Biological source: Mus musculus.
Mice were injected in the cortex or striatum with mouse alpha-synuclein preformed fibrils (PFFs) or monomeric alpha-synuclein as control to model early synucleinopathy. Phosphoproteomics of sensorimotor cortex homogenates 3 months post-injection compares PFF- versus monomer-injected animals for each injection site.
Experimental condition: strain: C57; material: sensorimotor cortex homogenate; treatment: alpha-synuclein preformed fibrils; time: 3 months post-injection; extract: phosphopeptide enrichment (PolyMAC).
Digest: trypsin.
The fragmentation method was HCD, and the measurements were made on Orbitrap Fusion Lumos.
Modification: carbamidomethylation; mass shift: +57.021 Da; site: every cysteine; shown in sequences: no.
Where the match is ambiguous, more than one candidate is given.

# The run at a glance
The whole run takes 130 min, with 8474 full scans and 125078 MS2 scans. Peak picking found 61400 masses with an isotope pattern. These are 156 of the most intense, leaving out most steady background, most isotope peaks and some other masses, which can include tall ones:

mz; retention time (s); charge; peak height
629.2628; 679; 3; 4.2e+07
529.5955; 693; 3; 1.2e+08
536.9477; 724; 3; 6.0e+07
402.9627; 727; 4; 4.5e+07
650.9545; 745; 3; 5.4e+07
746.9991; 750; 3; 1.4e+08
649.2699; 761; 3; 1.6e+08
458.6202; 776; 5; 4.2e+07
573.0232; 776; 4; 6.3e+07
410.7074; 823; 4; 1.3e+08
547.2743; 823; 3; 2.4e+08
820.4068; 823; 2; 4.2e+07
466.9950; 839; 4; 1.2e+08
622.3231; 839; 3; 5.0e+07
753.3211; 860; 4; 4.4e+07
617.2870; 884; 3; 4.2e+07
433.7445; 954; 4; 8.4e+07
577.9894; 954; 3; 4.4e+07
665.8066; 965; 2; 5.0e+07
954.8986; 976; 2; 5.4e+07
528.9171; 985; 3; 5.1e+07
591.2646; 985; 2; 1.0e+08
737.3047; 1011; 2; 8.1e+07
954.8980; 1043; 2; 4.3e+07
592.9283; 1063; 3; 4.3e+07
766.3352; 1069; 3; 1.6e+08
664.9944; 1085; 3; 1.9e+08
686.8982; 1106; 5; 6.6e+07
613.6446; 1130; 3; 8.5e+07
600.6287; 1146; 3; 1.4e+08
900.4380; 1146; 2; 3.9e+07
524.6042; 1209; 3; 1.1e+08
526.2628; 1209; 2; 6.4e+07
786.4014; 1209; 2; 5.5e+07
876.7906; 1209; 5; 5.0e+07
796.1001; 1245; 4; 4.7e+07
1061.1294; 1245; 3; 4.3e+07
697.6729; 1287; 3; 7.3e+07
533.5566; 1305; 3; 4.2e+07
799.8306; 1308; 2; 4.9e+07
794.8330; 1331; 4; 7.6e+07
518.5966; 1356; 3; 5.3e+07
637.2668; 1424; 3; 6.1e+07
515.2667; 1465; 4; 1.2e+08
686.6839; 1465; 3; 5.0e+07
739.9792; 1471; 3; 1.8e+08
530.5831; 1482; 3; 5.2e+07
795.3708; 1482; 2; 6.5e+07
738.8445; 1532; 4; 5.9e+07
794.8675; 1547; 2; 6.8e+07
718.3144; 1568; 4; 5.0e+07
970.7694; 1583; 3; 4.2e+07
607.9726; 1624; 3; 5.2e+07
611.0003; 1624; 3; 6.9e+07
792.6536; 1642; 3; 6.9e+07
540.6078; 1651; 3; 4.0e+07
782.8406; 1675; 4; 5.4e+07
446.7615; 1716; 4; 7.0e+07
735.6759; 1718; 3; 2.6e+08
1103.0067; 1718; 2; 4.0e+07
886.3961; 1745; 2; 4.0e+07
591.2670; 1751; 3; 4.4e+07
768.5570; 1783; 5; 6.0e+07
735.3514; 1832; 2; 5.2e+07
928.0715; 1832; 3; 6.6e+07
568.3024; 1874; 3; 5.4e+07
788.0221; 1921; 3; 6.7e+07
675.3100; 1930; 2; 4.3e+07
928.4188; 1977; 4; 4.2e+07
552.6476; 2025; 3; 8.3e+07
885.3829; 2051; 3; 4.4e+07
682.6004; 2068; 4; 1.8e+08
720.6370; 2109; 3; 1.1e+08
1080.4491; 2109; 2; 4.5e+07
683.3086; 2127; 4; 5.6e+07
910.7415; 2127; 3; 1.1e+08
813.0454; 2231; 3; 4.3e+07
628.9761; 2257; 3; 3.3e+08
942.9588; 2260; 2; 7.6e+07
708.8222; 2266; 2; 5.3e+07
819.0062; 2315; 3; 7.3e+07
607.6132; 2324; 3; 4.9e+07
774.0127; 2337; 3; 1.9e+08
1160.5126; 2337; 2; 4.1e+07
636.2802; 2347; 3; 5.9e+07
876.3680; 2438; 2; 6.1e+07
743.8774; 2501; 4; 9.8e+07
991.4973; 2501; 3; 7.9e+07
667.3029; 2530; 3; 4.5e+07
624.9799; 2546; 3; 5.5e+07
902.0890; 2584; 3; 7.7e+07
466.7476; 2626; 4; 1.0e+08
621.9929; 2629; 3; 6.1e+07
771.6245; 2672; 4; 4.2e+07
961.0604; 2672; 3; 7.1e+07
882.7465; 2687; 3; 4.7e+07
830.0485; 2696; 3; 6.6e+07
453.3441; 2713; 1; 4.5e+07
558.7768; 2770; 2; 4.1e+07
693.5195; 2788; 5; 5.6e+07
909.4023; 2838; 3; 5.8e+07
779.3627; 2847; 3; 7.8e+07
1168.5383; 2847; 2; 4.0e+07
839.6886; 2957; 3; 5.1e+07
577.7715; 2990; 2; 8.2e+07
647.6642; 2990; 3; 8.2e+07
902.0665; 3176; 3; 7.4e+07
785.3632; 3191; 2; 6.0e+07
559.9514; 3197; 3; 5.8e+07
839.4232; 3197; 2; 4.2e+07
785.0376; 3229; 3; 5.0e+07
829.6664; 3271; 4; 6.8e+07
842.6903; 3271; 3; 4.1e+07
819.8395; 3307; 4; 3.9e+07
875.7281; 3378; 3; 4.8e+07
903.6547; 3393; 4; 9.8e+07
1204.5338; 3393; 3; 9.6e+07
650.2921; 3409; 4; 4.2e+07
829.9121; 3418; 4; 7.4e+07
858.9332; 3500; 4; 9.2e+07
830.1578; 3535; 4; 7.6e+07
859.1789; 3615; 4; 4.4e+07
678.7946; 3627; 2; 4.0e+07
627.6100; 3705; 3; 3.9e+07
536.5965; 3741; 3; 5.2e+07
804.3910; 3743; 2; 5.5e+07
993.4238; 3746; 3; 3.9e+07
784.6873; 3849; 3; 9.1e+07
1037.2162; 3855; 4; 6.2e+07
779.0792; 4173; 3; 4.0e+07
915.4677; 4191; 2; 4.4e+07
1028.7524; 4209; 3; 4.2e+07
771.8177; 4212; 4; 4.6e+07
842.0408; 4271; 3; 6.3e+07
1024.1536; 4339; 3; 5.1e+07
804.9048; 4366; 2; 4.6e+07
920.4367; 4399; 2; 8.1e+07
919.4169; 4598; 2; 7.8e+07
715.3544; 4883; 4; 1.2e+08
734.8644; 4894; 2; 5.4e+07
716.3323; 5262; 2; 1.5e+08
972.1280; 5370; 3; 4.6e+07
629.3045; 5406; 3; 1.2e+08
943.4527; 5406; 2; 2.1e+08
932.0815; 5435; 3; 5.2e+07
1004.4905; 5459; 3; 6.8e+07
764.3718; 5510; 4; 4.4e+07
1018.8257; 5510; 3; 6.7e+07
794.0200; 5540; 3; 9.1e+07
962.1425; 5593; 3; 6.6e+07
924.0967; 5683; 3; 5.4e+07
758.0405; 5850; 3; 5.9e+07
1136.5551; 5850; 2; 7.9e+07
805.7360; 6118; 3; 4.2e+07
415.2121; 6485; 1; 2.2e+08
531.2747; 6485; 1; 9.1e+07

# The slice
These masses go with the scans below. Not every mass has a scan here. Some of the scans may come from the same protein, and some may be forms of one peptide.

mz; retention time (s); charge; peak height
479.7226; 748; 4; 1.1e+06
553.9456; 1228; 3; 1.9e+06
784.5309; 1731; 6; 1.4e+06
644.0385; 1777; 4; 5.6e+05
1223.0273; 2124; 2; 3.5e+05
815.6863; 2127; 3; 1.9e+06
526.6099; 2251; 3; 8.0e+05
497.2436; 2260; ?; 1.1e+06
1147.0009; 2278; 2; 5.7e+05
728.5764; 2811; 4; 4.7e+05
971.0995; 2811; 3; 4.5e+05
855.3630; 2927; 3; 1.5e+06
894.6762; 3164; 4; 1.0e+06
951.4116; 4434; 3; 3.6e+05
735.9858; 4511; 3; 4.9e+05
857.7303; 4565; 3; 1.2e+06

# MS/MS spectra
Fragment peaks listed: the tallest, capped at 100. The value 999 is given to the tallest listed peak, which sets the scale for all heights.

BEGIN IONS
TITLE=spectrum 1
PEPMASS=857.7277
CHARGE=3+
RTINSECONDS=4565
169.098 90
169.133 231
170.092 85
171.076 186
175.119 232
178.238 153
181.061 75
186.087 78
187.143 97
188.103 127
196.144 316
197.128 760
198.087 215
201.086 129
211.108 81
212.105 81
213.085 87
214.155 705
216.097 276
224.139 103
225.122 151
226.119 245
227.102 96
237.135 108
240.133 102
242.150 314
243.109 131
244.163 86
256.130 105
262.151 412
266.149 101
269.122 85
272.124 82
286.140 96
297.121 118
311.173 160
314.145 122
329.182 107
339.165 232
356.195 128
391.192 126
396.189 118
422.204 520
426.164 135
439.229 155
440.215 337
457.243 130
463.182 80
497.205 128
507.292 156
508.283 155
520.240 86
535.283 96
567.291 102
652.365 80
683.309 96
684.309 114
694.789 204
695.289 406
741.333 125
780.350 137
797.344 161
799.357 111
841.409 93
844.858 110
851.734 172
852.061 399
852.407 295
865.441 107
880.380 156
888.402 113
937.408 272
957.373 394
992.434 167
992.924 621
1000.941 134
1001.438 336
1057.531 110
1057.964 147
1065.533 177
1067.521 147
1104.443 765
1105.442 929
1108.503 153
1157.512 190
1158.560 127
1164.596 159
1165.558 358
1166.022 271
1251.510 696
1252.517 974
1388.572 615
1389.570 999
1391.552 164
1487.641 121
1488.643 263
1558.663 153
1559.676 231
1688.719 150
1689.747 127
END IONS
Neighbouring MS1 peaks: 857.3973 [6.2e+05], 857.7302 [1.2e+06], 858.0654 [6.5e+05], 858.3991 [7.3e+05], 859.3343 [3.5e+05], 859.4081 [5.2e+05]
Likeliest peptide: unidentified

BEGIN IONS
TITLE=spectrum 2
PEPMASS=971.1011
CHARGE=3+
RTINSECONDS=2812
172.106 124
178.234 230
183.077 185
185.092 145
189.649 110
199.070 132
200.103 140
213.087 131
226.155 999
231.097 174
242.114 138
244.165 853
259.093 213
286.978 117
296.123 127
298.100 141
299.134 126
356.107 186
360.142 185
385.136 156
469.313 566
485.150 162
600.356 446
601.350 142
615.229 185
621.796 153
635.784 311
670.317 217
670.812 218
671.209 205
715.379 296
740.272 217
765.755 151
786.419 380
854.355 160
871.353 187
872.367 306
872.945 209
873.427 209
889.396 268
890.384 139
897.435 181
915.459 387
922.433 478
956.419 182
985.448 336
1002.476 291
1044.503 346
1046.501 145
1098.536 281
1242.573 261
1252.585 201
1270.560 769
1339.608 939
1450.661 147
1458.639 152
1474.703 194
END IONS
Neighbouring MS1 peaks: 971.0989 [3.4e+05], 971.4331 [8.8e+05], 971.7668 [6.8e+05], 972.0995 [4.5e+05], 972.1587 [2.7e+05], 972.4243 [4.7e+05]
Likeliest peptide: QADSETKEIITEEPS(ph)EEEADMPKPK
Confidence: very high
Next best: none close
From: Nucleolar RNA helicase 2 (Ddx21, Q9JIK5)
Ion assignments:
226.155: y2-H2O
1339.608: y12-H3PO4
244.165: y2
469.313: y4
600.356: y5
915.459: y8
786.419: y7
1044.503: y9
985.448: b9-NH3
872.367: b8-NH3
715.379: y6
1002.476: b9
1098.536: b10-NH3
889.396: b8
1242.573: y11-H3PO4
670.317: y12-H3PO4^2
259.093: internal-EE
1474.703: b13
183.077: b2-NH3
360.142: internal-TEE
615.229: b6-NH3
231.097: internal-ET
385.136: b4-NH3
298.100: b3-NH3
200.103: b2
213.087: internal-ET-H2O
172.106: a2

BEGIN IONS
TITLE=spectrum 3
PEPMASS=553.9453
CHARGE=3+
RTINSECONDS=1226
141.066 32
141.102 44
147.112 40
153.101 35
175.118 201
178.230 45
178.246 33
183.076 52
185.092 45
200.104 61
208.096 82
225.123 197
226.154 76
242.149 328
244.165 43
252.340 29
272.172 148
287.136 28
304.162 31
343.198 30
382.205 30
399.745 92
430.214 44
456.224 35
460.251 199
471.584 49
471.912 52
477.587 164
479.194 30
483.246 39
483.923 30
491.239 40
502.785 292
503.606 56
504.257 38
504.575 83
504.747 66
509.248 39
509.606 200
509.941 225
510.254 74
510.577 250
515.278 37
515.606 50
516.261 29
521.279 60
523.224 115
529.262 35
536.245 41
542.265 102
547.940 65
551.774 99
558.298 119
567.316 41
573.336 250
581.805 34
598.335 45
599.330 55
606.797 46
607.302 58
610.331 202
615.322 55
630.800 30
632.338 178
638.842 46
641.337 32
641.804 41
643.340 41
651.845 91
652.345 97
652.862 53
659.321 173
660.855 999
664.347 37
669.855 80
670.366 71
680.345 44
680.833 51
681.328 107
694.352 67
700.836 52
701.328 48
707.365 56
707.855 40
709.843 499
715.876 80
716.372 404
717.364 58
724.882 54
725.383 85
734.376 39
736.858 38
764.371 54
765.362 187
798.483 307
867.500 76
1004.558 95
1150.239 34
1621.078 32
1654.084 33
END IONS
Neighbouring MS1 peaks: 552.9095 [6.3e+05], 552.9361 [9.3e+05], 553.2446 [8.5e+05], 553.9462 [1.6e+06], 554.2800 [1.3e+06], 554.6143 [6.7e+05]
Likeliest peptide: LQTSQHS(ph)PKLGVER
Confidence: very high
Next best: none close
From: IQ motif and SEC7 domain-containing protein 3 (Iqsec3, Q3TES0)
Ion assignments:
660.855: y12-H3PO4^2
709.843: y12^2
242.149: b2
798.483: y7
502.785: y9-H3PO4^2
573.336: y5
610.331: y11-H3PO4^2
175.118: y1
460.251: y4
225.123: b2-NH3
765.362: y13-NH3^2
659.321: y11^2
551.774: y9^2
1004.558: y9-H3PO4
399.745: y7^2
725.383: y13-H3PO4^2+i
867.500: y8-H3PO4
226.154: internal-PK
547.940: precursor-H2O^3
607.302: y10-H2O^2+i
724.882: y13-H3PO4^2
764.371: b7-H3PO4
700.836: y12-H2O^2
701.328: y12-NH3^2
606.797: y10-H2O^2
483.246: y8^2
304.162: y2
343.198: b3
287.136: y2-NH3

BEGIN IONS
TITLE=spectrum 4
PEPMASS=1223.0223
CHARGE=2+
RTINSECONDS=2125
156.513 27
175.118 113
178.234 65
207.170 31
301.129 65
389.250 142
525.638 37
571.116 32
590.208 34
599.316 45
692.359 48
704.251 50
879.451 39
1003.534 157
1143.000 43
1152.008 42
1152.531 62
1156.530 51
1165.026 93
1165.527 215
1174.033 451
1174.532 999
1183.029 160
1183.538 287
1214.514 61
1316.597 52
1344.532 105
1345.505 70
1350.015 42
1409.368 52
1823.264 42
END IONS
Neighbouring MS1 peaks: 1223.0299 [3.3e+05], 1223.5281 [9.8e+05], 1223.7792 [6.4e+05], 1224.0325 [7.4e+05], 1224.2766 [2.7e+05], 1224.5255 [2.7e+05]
Likeliest peptide: YHCENPASCRS(ph)PTLSTDTLR
Confidence: high
Next best: none close
From: IQ motif and SEC7 domain-containing protein 3 (Iqsec3, Q3TES0)
Ion assignments:
1174.532: precursor-H3PO4^2+i
1174.033: precursor-H3PO4^2
1003.534: y9
389.250: y3
175.118: y1
1344.532: b11-H3PO4
301.129: b2
1152.531: y10-H2O
1214.514: precursor-NH3^2
704.251: b5
692.359: y6
879.451: y16-H3PO4^2
590.208: b4

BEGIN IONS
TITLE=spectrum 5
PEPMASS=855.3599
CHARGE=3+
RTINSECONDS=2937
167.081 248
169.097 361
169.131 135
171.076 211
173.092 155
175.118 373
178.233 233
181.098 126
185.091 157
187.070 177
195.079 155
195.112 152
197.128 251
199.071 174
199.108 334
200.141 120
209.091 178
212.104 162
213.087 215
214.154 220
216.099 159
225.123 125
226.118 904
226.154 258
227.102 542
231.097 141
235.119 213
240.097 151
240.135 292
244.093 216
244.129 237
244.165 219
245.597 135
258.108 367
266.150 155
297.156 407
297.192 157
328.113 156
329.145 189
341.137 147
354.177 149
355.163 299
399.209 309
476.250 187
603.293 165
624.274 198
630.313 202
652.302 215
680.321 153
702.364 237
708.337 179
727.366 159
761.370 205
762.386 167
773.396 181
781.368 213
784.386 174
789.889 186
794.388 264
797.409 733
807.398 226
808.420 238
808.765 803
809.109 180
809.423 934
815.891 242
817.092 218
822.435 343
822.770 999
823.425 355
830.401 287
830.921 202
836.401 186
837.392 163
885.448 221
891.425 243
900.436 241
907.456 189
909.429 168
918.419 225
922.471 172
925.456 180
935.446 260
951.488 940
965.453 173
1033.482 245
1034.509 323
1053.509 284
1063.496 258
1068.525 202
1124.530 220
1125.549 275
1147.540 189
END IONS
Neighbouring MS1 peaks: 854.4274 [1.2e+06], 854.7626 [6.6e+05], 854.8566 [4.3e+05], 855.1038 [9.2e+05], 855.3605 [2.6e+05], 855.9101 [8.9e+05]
Likeliest peptide: no confident match

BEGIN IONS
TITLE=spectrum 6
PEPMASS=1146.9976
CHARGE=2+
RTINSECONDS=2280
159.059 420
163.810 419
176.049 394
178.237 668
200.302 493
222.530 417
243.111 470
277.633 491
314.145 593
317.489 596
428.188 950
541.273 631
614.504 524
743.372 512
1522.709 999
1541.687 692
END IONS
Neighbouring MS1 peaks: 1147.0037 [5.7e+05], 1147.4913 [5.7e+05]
Likeliest peptide: NAQNINPSSS(ph)QNSQNFATYK
Confidence: very low
Next best: NAQNINPSSSQNS(ph)QNFATYK - very low; NAQNINPS(ph)SSQNSQNFATYK - very low; NAQNINPSS(ph)SQNSQNFATYK - very low
From: Glutamate receptor 2 (Gria2, P23819), if the peptide is right
Ion assignments for the first candidate:
428.188: b4
541.273: b5
314.145: b3
743.372: y6

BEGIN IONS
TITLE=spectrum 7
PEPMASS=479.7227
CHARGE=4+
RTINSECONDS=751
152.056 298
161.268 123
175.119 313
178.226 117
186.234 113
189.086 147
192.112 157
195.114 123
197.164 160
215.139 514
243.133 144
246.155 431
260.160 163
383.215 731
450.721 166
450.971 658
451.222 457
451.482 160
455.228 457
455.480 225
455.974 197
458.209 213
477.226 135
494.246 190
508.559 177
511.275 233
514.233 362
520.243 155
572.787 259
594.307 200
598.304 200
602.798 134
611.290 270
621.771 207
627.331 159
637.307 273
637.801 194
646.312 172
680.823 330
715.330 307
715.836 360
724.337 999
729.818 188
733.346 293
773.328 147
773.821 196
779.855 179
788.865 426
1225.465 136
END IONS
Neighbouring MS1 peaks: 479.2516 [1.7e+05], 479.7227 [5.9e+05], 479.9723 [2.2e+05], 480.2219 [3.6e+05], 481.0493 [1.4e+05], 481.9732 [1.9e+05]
Likeliest peptide: KLESSESRSS(ph)FSQHAR
Confidence: low
Next best: KLESSESRS(ph)SFSQHAR - very low; KLESSES(ph)RSSFSQHAR - very low
From: Prelamin-A/C (Lmna, P48678)
Ion assignments for the first candidate:
724.337: y13-H3PO4^2
383.215: y3
215.139: internal-LE-CO
455.228: precursor-H3PO4^4
451.222: y8-H3PO4^2
246.155: y2
788.865: y14-H3PO4^2
680.823: y12-H3PO4^2
175.119: y1
637.307: y11-H3PO4^2
572.787: y10-H3PO4^2
511.275: y4
455.480: precursor-H3PO4^4+i
621.771: y10^2
598.304: y5
494.246: y4-NH3
729.818: y12^2
450.721: b8-NH3^2
192.112: y3^2
773.328: y13^2
243.133: internal-LE

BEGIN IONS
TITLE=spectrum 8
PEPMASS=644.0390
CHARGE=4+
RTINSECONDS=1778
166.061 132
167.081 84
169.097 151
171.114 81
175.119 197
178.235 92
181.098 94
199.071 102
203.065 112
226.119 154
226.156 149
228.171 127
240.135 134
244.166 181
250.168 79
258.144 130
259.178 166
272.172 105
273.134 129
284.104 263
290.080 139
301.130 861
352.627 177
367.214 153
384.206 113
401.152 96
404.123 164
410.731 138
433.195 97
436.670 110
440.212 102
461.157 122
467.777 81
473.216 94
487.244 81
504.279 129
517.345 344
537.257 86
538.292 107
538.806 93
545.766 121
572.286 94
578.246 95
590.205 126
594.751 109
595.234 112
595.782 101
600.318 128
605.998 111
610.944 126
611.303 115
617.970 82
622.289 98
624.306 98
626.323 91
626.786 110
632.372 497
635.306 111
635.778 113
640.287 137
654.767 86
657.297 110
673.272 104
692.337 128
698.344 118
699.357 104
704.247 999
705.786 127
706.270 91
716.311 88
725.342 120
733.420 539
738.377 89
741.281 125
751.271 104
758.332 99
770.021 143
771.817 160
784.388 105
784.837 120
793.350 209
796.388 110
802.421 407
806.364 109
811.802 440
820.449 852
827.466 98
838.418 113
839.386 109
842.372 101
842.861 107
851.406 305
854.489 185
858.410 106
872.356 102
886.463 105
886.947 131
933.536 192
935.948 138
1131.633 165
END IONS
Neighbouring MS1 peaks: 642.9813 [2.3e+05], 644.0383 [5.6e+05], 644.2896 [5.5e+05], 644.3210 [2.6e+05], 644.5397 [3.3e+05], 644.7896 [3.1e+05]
Relative to scan 4, the neutral mass is about 128.10 Da heavier. Shared peaks include that scan's b2, b4 and b5. Moved by the same mass: that scan's y3 to 517.345 (y4 here), y6 to 820.449 (y7 here), y9 to 1131.633 (y10 here).
Likeliest peptide: YHCENPASCRS(ph)PTLSTDTLRK
Confidence: high
Next best: YHCENPAS(ph)CRSPTLSTDTLRK - very low
From: IQ motif and SEC7 domain-containing protein 3 (Iqsec3, Q3TES0)
Ion assignments for the first candidate:
704.247: b5
301.130: b2
820.449: y7
733.420: y6
632.372: y5
811.802: b13-H2O^2
802.421: y14-H3PO4^2
517.345: y4
851.406: y14^2
933.536: y8
352.627: b5^2
259.178: y4^2
1131.633: y10
404.123: internal-CEN
771.817: b13-H3PO4^2
367.214: y6^2
169.097: internal-PA
290.080: internal-CE
410.731: y7^2
273.134: a2
590.205: b4
461.157: b3
436.670: b7^2
886.463: y16-H3PO4^2
758.332: y19^3
401.152: b6^2
250.168: y4-H2O^2

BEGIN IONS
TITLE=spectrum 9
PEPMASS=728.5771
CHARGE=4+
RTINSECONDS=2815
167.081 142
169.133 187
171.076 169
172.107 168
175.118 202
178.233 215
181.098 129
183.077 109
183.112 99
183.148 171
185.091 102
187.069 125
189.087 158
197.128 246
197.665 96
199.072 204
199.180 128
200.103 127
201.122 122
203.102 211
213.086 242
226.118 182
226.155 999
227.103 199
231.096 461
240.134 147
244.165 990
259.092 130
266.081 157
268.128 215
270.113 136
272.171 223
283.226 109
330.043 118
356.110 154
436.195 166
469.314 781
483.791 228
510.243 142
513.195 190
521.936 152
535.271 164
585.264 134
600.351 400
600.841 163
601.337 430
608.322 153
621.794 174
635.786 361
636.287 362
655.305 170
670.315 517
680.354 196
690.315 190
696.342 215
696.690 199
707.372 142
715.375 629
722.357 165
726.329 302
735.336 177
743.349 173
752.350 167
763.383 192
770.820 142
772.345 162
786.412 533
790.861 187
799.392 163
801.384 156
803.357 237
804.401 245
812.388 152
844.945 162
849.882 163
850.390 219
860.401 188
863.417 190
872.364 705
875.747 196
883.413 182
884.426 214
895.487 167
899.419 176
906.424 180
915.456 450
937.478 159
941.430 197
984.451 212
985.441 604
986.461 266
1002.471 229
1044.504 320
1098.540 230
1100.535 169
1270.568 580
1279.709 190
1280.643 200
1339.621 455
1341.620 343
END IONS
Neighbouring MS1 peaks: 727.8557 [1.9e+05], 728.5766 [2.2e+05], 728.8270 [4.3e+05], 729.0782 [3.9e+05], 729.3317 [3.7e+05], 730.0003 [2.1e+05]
Same neutral mass as scan 2, in a different charge state and at about the same time. Shared peaks include scan 2's b9, y2, y4, y5, y6, y7, y8 and y9.
Likeliest peptide: QADSETKEIITEEPS(ph)EEEADMPKPK
Confidence: very high
Next best: none close
From: Nucleolar RNA helicase 2 (Ddx21, Q9JIK5)
Ion assignments:
226.155: y2-H2O
244.165: y2
469.314: y4
872.364: b8-NH3
715.375: y6
985.441: b9-NH3
786.412: y7
670.315: y12-H3PO4^2
1339.621: y12-H3PO4
915.456: y8
600.351: y5
1044.504: y9
1098.540: b10-NH3
1002.471: b9
850.390: y15-H3PO4^2+i
984.451: b9-H2O
513.195: b5-H2O
906.424: y16-H3PO4^2
621.794: y11-H3PO4^2
172.107: a2
436.195: b8-H2O^2
849.882: y15-H3PO4^2
200.103: b2
183.077: b2-NH3

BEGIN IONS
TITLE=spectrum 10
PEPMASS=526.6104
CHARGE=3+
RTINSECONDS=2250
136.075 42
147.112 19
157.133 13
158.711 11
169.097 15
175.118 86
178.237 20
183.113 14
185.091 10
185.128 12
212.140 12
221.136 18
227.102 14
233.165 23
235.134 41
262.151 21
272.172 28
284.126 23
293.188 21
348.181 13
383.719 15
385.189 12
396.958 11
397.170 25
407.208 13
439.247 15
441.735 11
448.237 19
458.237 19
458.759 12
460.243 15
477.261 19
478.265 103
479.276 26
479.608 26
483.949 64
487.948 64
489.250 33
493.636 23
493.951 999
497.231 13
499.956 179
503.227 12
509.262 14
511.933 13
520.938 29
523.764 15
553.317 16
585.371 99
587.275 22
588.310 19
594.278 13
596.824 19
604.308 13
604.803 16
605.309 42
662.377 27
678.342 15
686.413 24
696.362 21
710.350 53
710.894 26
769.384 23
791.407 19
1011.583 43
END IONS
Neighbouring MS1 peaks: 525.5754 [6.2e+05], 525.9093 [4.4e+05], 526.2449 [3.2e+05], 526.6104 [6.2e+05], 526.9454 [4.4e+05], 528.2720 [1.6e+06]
Likeliest peptide: RS(ph)SRPEVTPISLR
Confidence: low
Next best: RSS(ph)RPEVTPISLR - very low
From: GAS2-like protein 1 (Gas2l1, Q8JZP9)
Ion assignments for the first candidate:
493.951: precursor-H3PO4^3
585.371: y5
175.118: y1
1011.583: y9
235.134: b4-H3PO4^2
520.938: precursor-NH3^3
662.377: y12-H3PO4^2
397.170: b6^2
686.413: y6
284.126: b4^2
293.188: y5^2
596.824: b11-H3PO4^2
448.237: b8-H3PO4^2
553.317: b10-H3PO4^2
227.102: internal-PE
348.181: b6-H3PO4^2
497.231: b8^2

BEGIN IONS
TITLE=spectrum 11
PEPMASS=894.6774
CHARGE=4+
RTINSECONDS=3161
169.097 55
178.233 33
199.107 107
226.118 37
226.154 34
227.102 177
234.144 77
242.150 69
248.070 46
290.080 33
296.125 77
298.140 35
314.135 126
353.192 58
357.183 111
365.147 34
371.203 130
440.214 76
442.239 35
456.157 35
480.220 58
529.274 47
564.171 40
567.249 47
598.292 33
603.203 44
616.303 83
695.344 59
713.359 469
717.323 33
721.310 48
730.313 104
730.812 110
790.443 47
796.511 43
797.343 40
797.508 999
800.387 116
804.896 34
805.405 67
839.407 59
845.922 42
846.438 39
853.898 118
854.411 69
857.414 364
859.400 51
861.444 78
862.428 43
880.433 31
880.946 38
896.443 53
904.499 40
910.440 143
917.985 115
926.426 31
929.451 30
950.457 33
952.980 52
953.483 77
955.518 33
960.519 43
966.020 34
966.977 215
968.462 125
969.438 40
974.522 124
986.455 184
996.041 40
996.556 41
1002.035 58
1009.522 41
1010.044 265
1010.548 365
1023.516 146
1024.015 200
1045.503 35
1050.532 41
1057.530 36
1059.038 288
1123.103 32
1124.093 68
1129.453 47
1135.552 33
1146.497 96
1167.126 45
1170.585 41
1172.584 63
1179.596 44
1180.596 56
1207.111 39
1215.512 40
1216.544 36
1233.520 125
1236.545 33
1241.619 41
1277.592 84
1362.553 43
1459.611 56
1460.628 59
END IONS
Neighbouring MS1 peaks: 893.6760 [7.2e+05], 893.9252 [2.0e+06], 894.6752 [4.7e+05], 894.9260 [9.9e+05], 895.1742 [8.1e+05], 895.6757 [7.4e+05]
Likeliest peptide: LQES(ph)PKLSQAN(deam)GTRDIILAPESCEGSPSSAHSK
Confidence: high
Next best: none close
From: Lethal(2) giant larvae protein homolog 1 (Llgl1, Q80Y17)
Ion assignments:
713.359: y7
1010.548: b19-H3PO4^2+i
857.414: y9
1059.038: b19^2
1010.044: b19-H3PO4^2
966.977: b17^2
1024.015: b18^2+i
986.455: y10
227.102: internal-PE
1023.516: b18^2
910.440: b16^2
371.203: y3
314.135: internal-PES
968.462: y10-H2O
1233.520: y12
974.522: b18-H3PO4^2
853.898: b15^2
800.387: y8
917.985: b17-H3PO4^2
357.183: y7^2
730.812: y14^2+i
199.107: internal-PE-CO
730.313: y14^2
1146.497: y11
1277.592: b11
616.303: y6
861.444: b16-H3PO4^2
234.144: y2
296.125: internal-PES-H2O
440.214: b4-H3PO4
242.150: b2
695.344: y7-H2O
839.407: y9-H2O
353.192: y3-H2O
480.220: internal-PSSAH
1180.596: b11-H3PO4+i
1459.611: y14
169.097: internal-AP
859.400: b7-NH3
721.310: y14-H2O^2
529.274: y5
1129.453: y11-NH3
567.249: internal-PSSAHS
248.070: internal-SC
1179.596: b11-H3PO4
1362.553: y13
1050.532: b19-NH3^2
1215.512: y12-H2O
969.438: y10-NH3
442.239: y4
298.140: internal-APE
1045.503: b29^3
804.896: b15-H3PO4^2
226.154: internal-PK
598.292: y6-H2O
290.080: internal-CE
1123.103: b21-H3PO4^2

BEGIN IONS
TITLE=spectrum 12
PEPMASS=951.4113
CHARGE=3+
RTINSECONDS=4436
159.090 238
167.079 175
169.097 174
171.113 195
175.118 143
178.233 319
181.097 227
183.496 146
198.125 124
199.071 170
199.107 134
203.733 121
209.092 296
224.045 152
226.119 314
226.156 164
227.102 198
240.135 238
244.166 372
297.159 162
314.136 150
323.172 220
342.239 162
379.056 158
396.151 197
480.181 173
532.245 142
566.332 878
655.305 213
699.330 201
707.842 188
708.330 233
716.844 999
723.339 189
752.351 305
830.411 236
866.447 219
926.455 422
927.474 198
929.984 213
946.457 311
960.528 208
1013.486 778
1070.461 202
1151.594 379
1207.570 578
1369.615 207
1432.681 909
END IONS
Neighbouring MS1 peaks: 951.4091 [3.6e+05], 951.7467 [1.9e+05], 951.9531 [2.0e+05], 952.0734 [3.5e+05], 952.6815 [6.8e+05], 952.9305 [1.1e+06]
Likeliest peptide: EPES(ph)GPGSGDEAGGLPQGHSGTLMMAFR
Confidence: low
Next best: EPESGPGS(ph)GDEAGGLPQGHSGTLMMAFR - low
From: IQ motif and SEC7 domain-containing protein 3 (Iqsec3, Q3TES0)
Ion assignments for the first candidate:
716.844: y13^2
1432.681: y13
1013.486: y9
1207.570: y11
926.455: y8
209.092: b2-H2O
830.411: y16^2
708.330: y13-NH3^2
655.305: y5
227.102: b2
707.842: y13-H2O^2
175.118: y1
199.107: a2

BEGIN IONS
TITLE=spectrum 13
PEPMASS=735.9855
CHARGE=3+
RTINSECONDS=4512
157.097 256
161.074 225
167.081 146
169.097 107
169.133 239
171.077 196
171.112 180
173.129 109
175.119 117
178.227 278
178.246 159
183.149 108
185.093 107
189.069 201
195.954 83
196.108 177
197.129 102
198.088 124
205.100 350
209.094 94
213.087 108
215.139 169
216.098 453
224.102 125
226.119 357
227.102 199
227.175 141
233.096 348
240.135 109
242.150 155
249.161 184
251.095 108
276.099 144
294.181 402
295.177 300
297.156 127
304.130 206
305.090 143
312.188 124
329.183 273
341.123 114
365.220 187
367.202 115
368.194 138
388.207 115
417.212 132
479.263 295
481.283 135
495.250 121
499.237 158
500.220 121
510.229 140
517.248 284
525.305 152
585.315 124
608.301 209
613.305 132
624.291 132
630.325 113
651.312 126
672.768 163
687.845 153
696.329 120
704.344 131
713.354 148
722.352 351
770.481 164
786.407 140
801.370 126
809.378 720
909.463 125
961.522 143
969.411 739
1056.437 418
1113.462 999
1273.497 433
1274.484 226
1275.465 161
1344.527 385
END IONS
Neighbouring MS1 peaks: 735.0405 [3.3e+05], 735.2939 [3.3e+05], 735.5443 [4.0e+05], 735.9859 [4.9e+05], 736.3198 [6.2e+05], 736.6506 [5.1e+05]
Likeliest peptide: GMSQLITMACGSCSNENAFK
Confidence: very high
Next best: none close
From: 4-aminobutyrate aminotransferase, mitochondrial (Abat, P61922)
Ion assignments:
1113.462: y10
969.411: y8
809.378: y7
216.098: internal-SQ
1273.497: y11
1056.437: y9
294.181: y2
1344.527: y12
722.352: y6
205.100: internal-TM-CO
233.096: internal-TM
479.263: y4
517.248: b5
329.183: internal-SQL
161.074: a2
608.301: y5
304.130: internal-TMA
189.069: b2
365.220: y3
215.139: internal-IT
672.768: y12^2
499.237: b5-H2O
242.150: internal-QL
713.354: b7-H2O
276.099: b3
305.090: internal-CGS
227.175: internal-LI
613.305: b6-NH3
704.344: y6-H2O
198.088: internal-SQ-H2O
500.220: b5-NH3
630.325: b6
240.135: y4^2
197.129: internal-IT-H2O

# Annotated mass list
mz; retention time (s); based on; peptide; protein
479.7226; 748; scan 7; KLESSESRSS(ph)FSQHAR (site uncertain); Lmna
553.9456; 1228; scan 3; LQTSQHS(ph)PKLGVER; Iqsec3
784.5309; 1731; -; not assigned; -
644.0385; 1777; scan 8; YHCENPASCRS(ph)PTLSTDTLRK (site uncertain); Iqsec3
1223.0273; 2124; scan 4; YHCENPASCRS(ph)PTLSTDTLR; Iqsec3
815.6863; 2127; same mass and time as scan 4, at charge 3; YHCENPASCRS(ph)PTLSTDTLR; Iqsec3
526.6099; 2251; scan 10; RS(ph)SRPEVTPISLR (site uncertain); Gas2l1
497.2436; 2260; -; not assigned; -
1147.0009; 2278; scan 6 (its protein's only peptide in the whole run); NAQNINPSSS(ph)QNSQNFATYK (only a guess); Gria2, if the peptide is right (rests on one peptide)
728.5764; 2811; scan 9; QADSETKEIITEEPS(ph)EEEADMPKPK; Ddx21
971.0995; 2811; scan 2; QADSETKEIITEEPS(ph)EEEADMPKPK; Ddx21
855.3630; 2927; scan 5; not assigned; -
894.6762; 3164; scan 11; LQES(ph)PKLSQAN(deam)GTRDIILAPESCEGSPSSAHSK; Llgl1
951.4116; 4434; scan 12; EPES(ph)GPGSGDEAGGLPQGHSGTLMMAFR (site uncertain); Iqsec3
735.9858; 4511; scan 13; GMSQLITMACGSCSNENAFK; Abat
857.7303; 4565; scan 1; not assigned; -

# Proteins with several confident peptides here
- Scans 3, 4, 8 and 12: 4 peptides of IQ motif and SEC7 domain-containing protein 3 (Iqsec3, Q3TES0). These scans cover residues 454-481, 636-656 and 1049-1062 of its 1195 residues.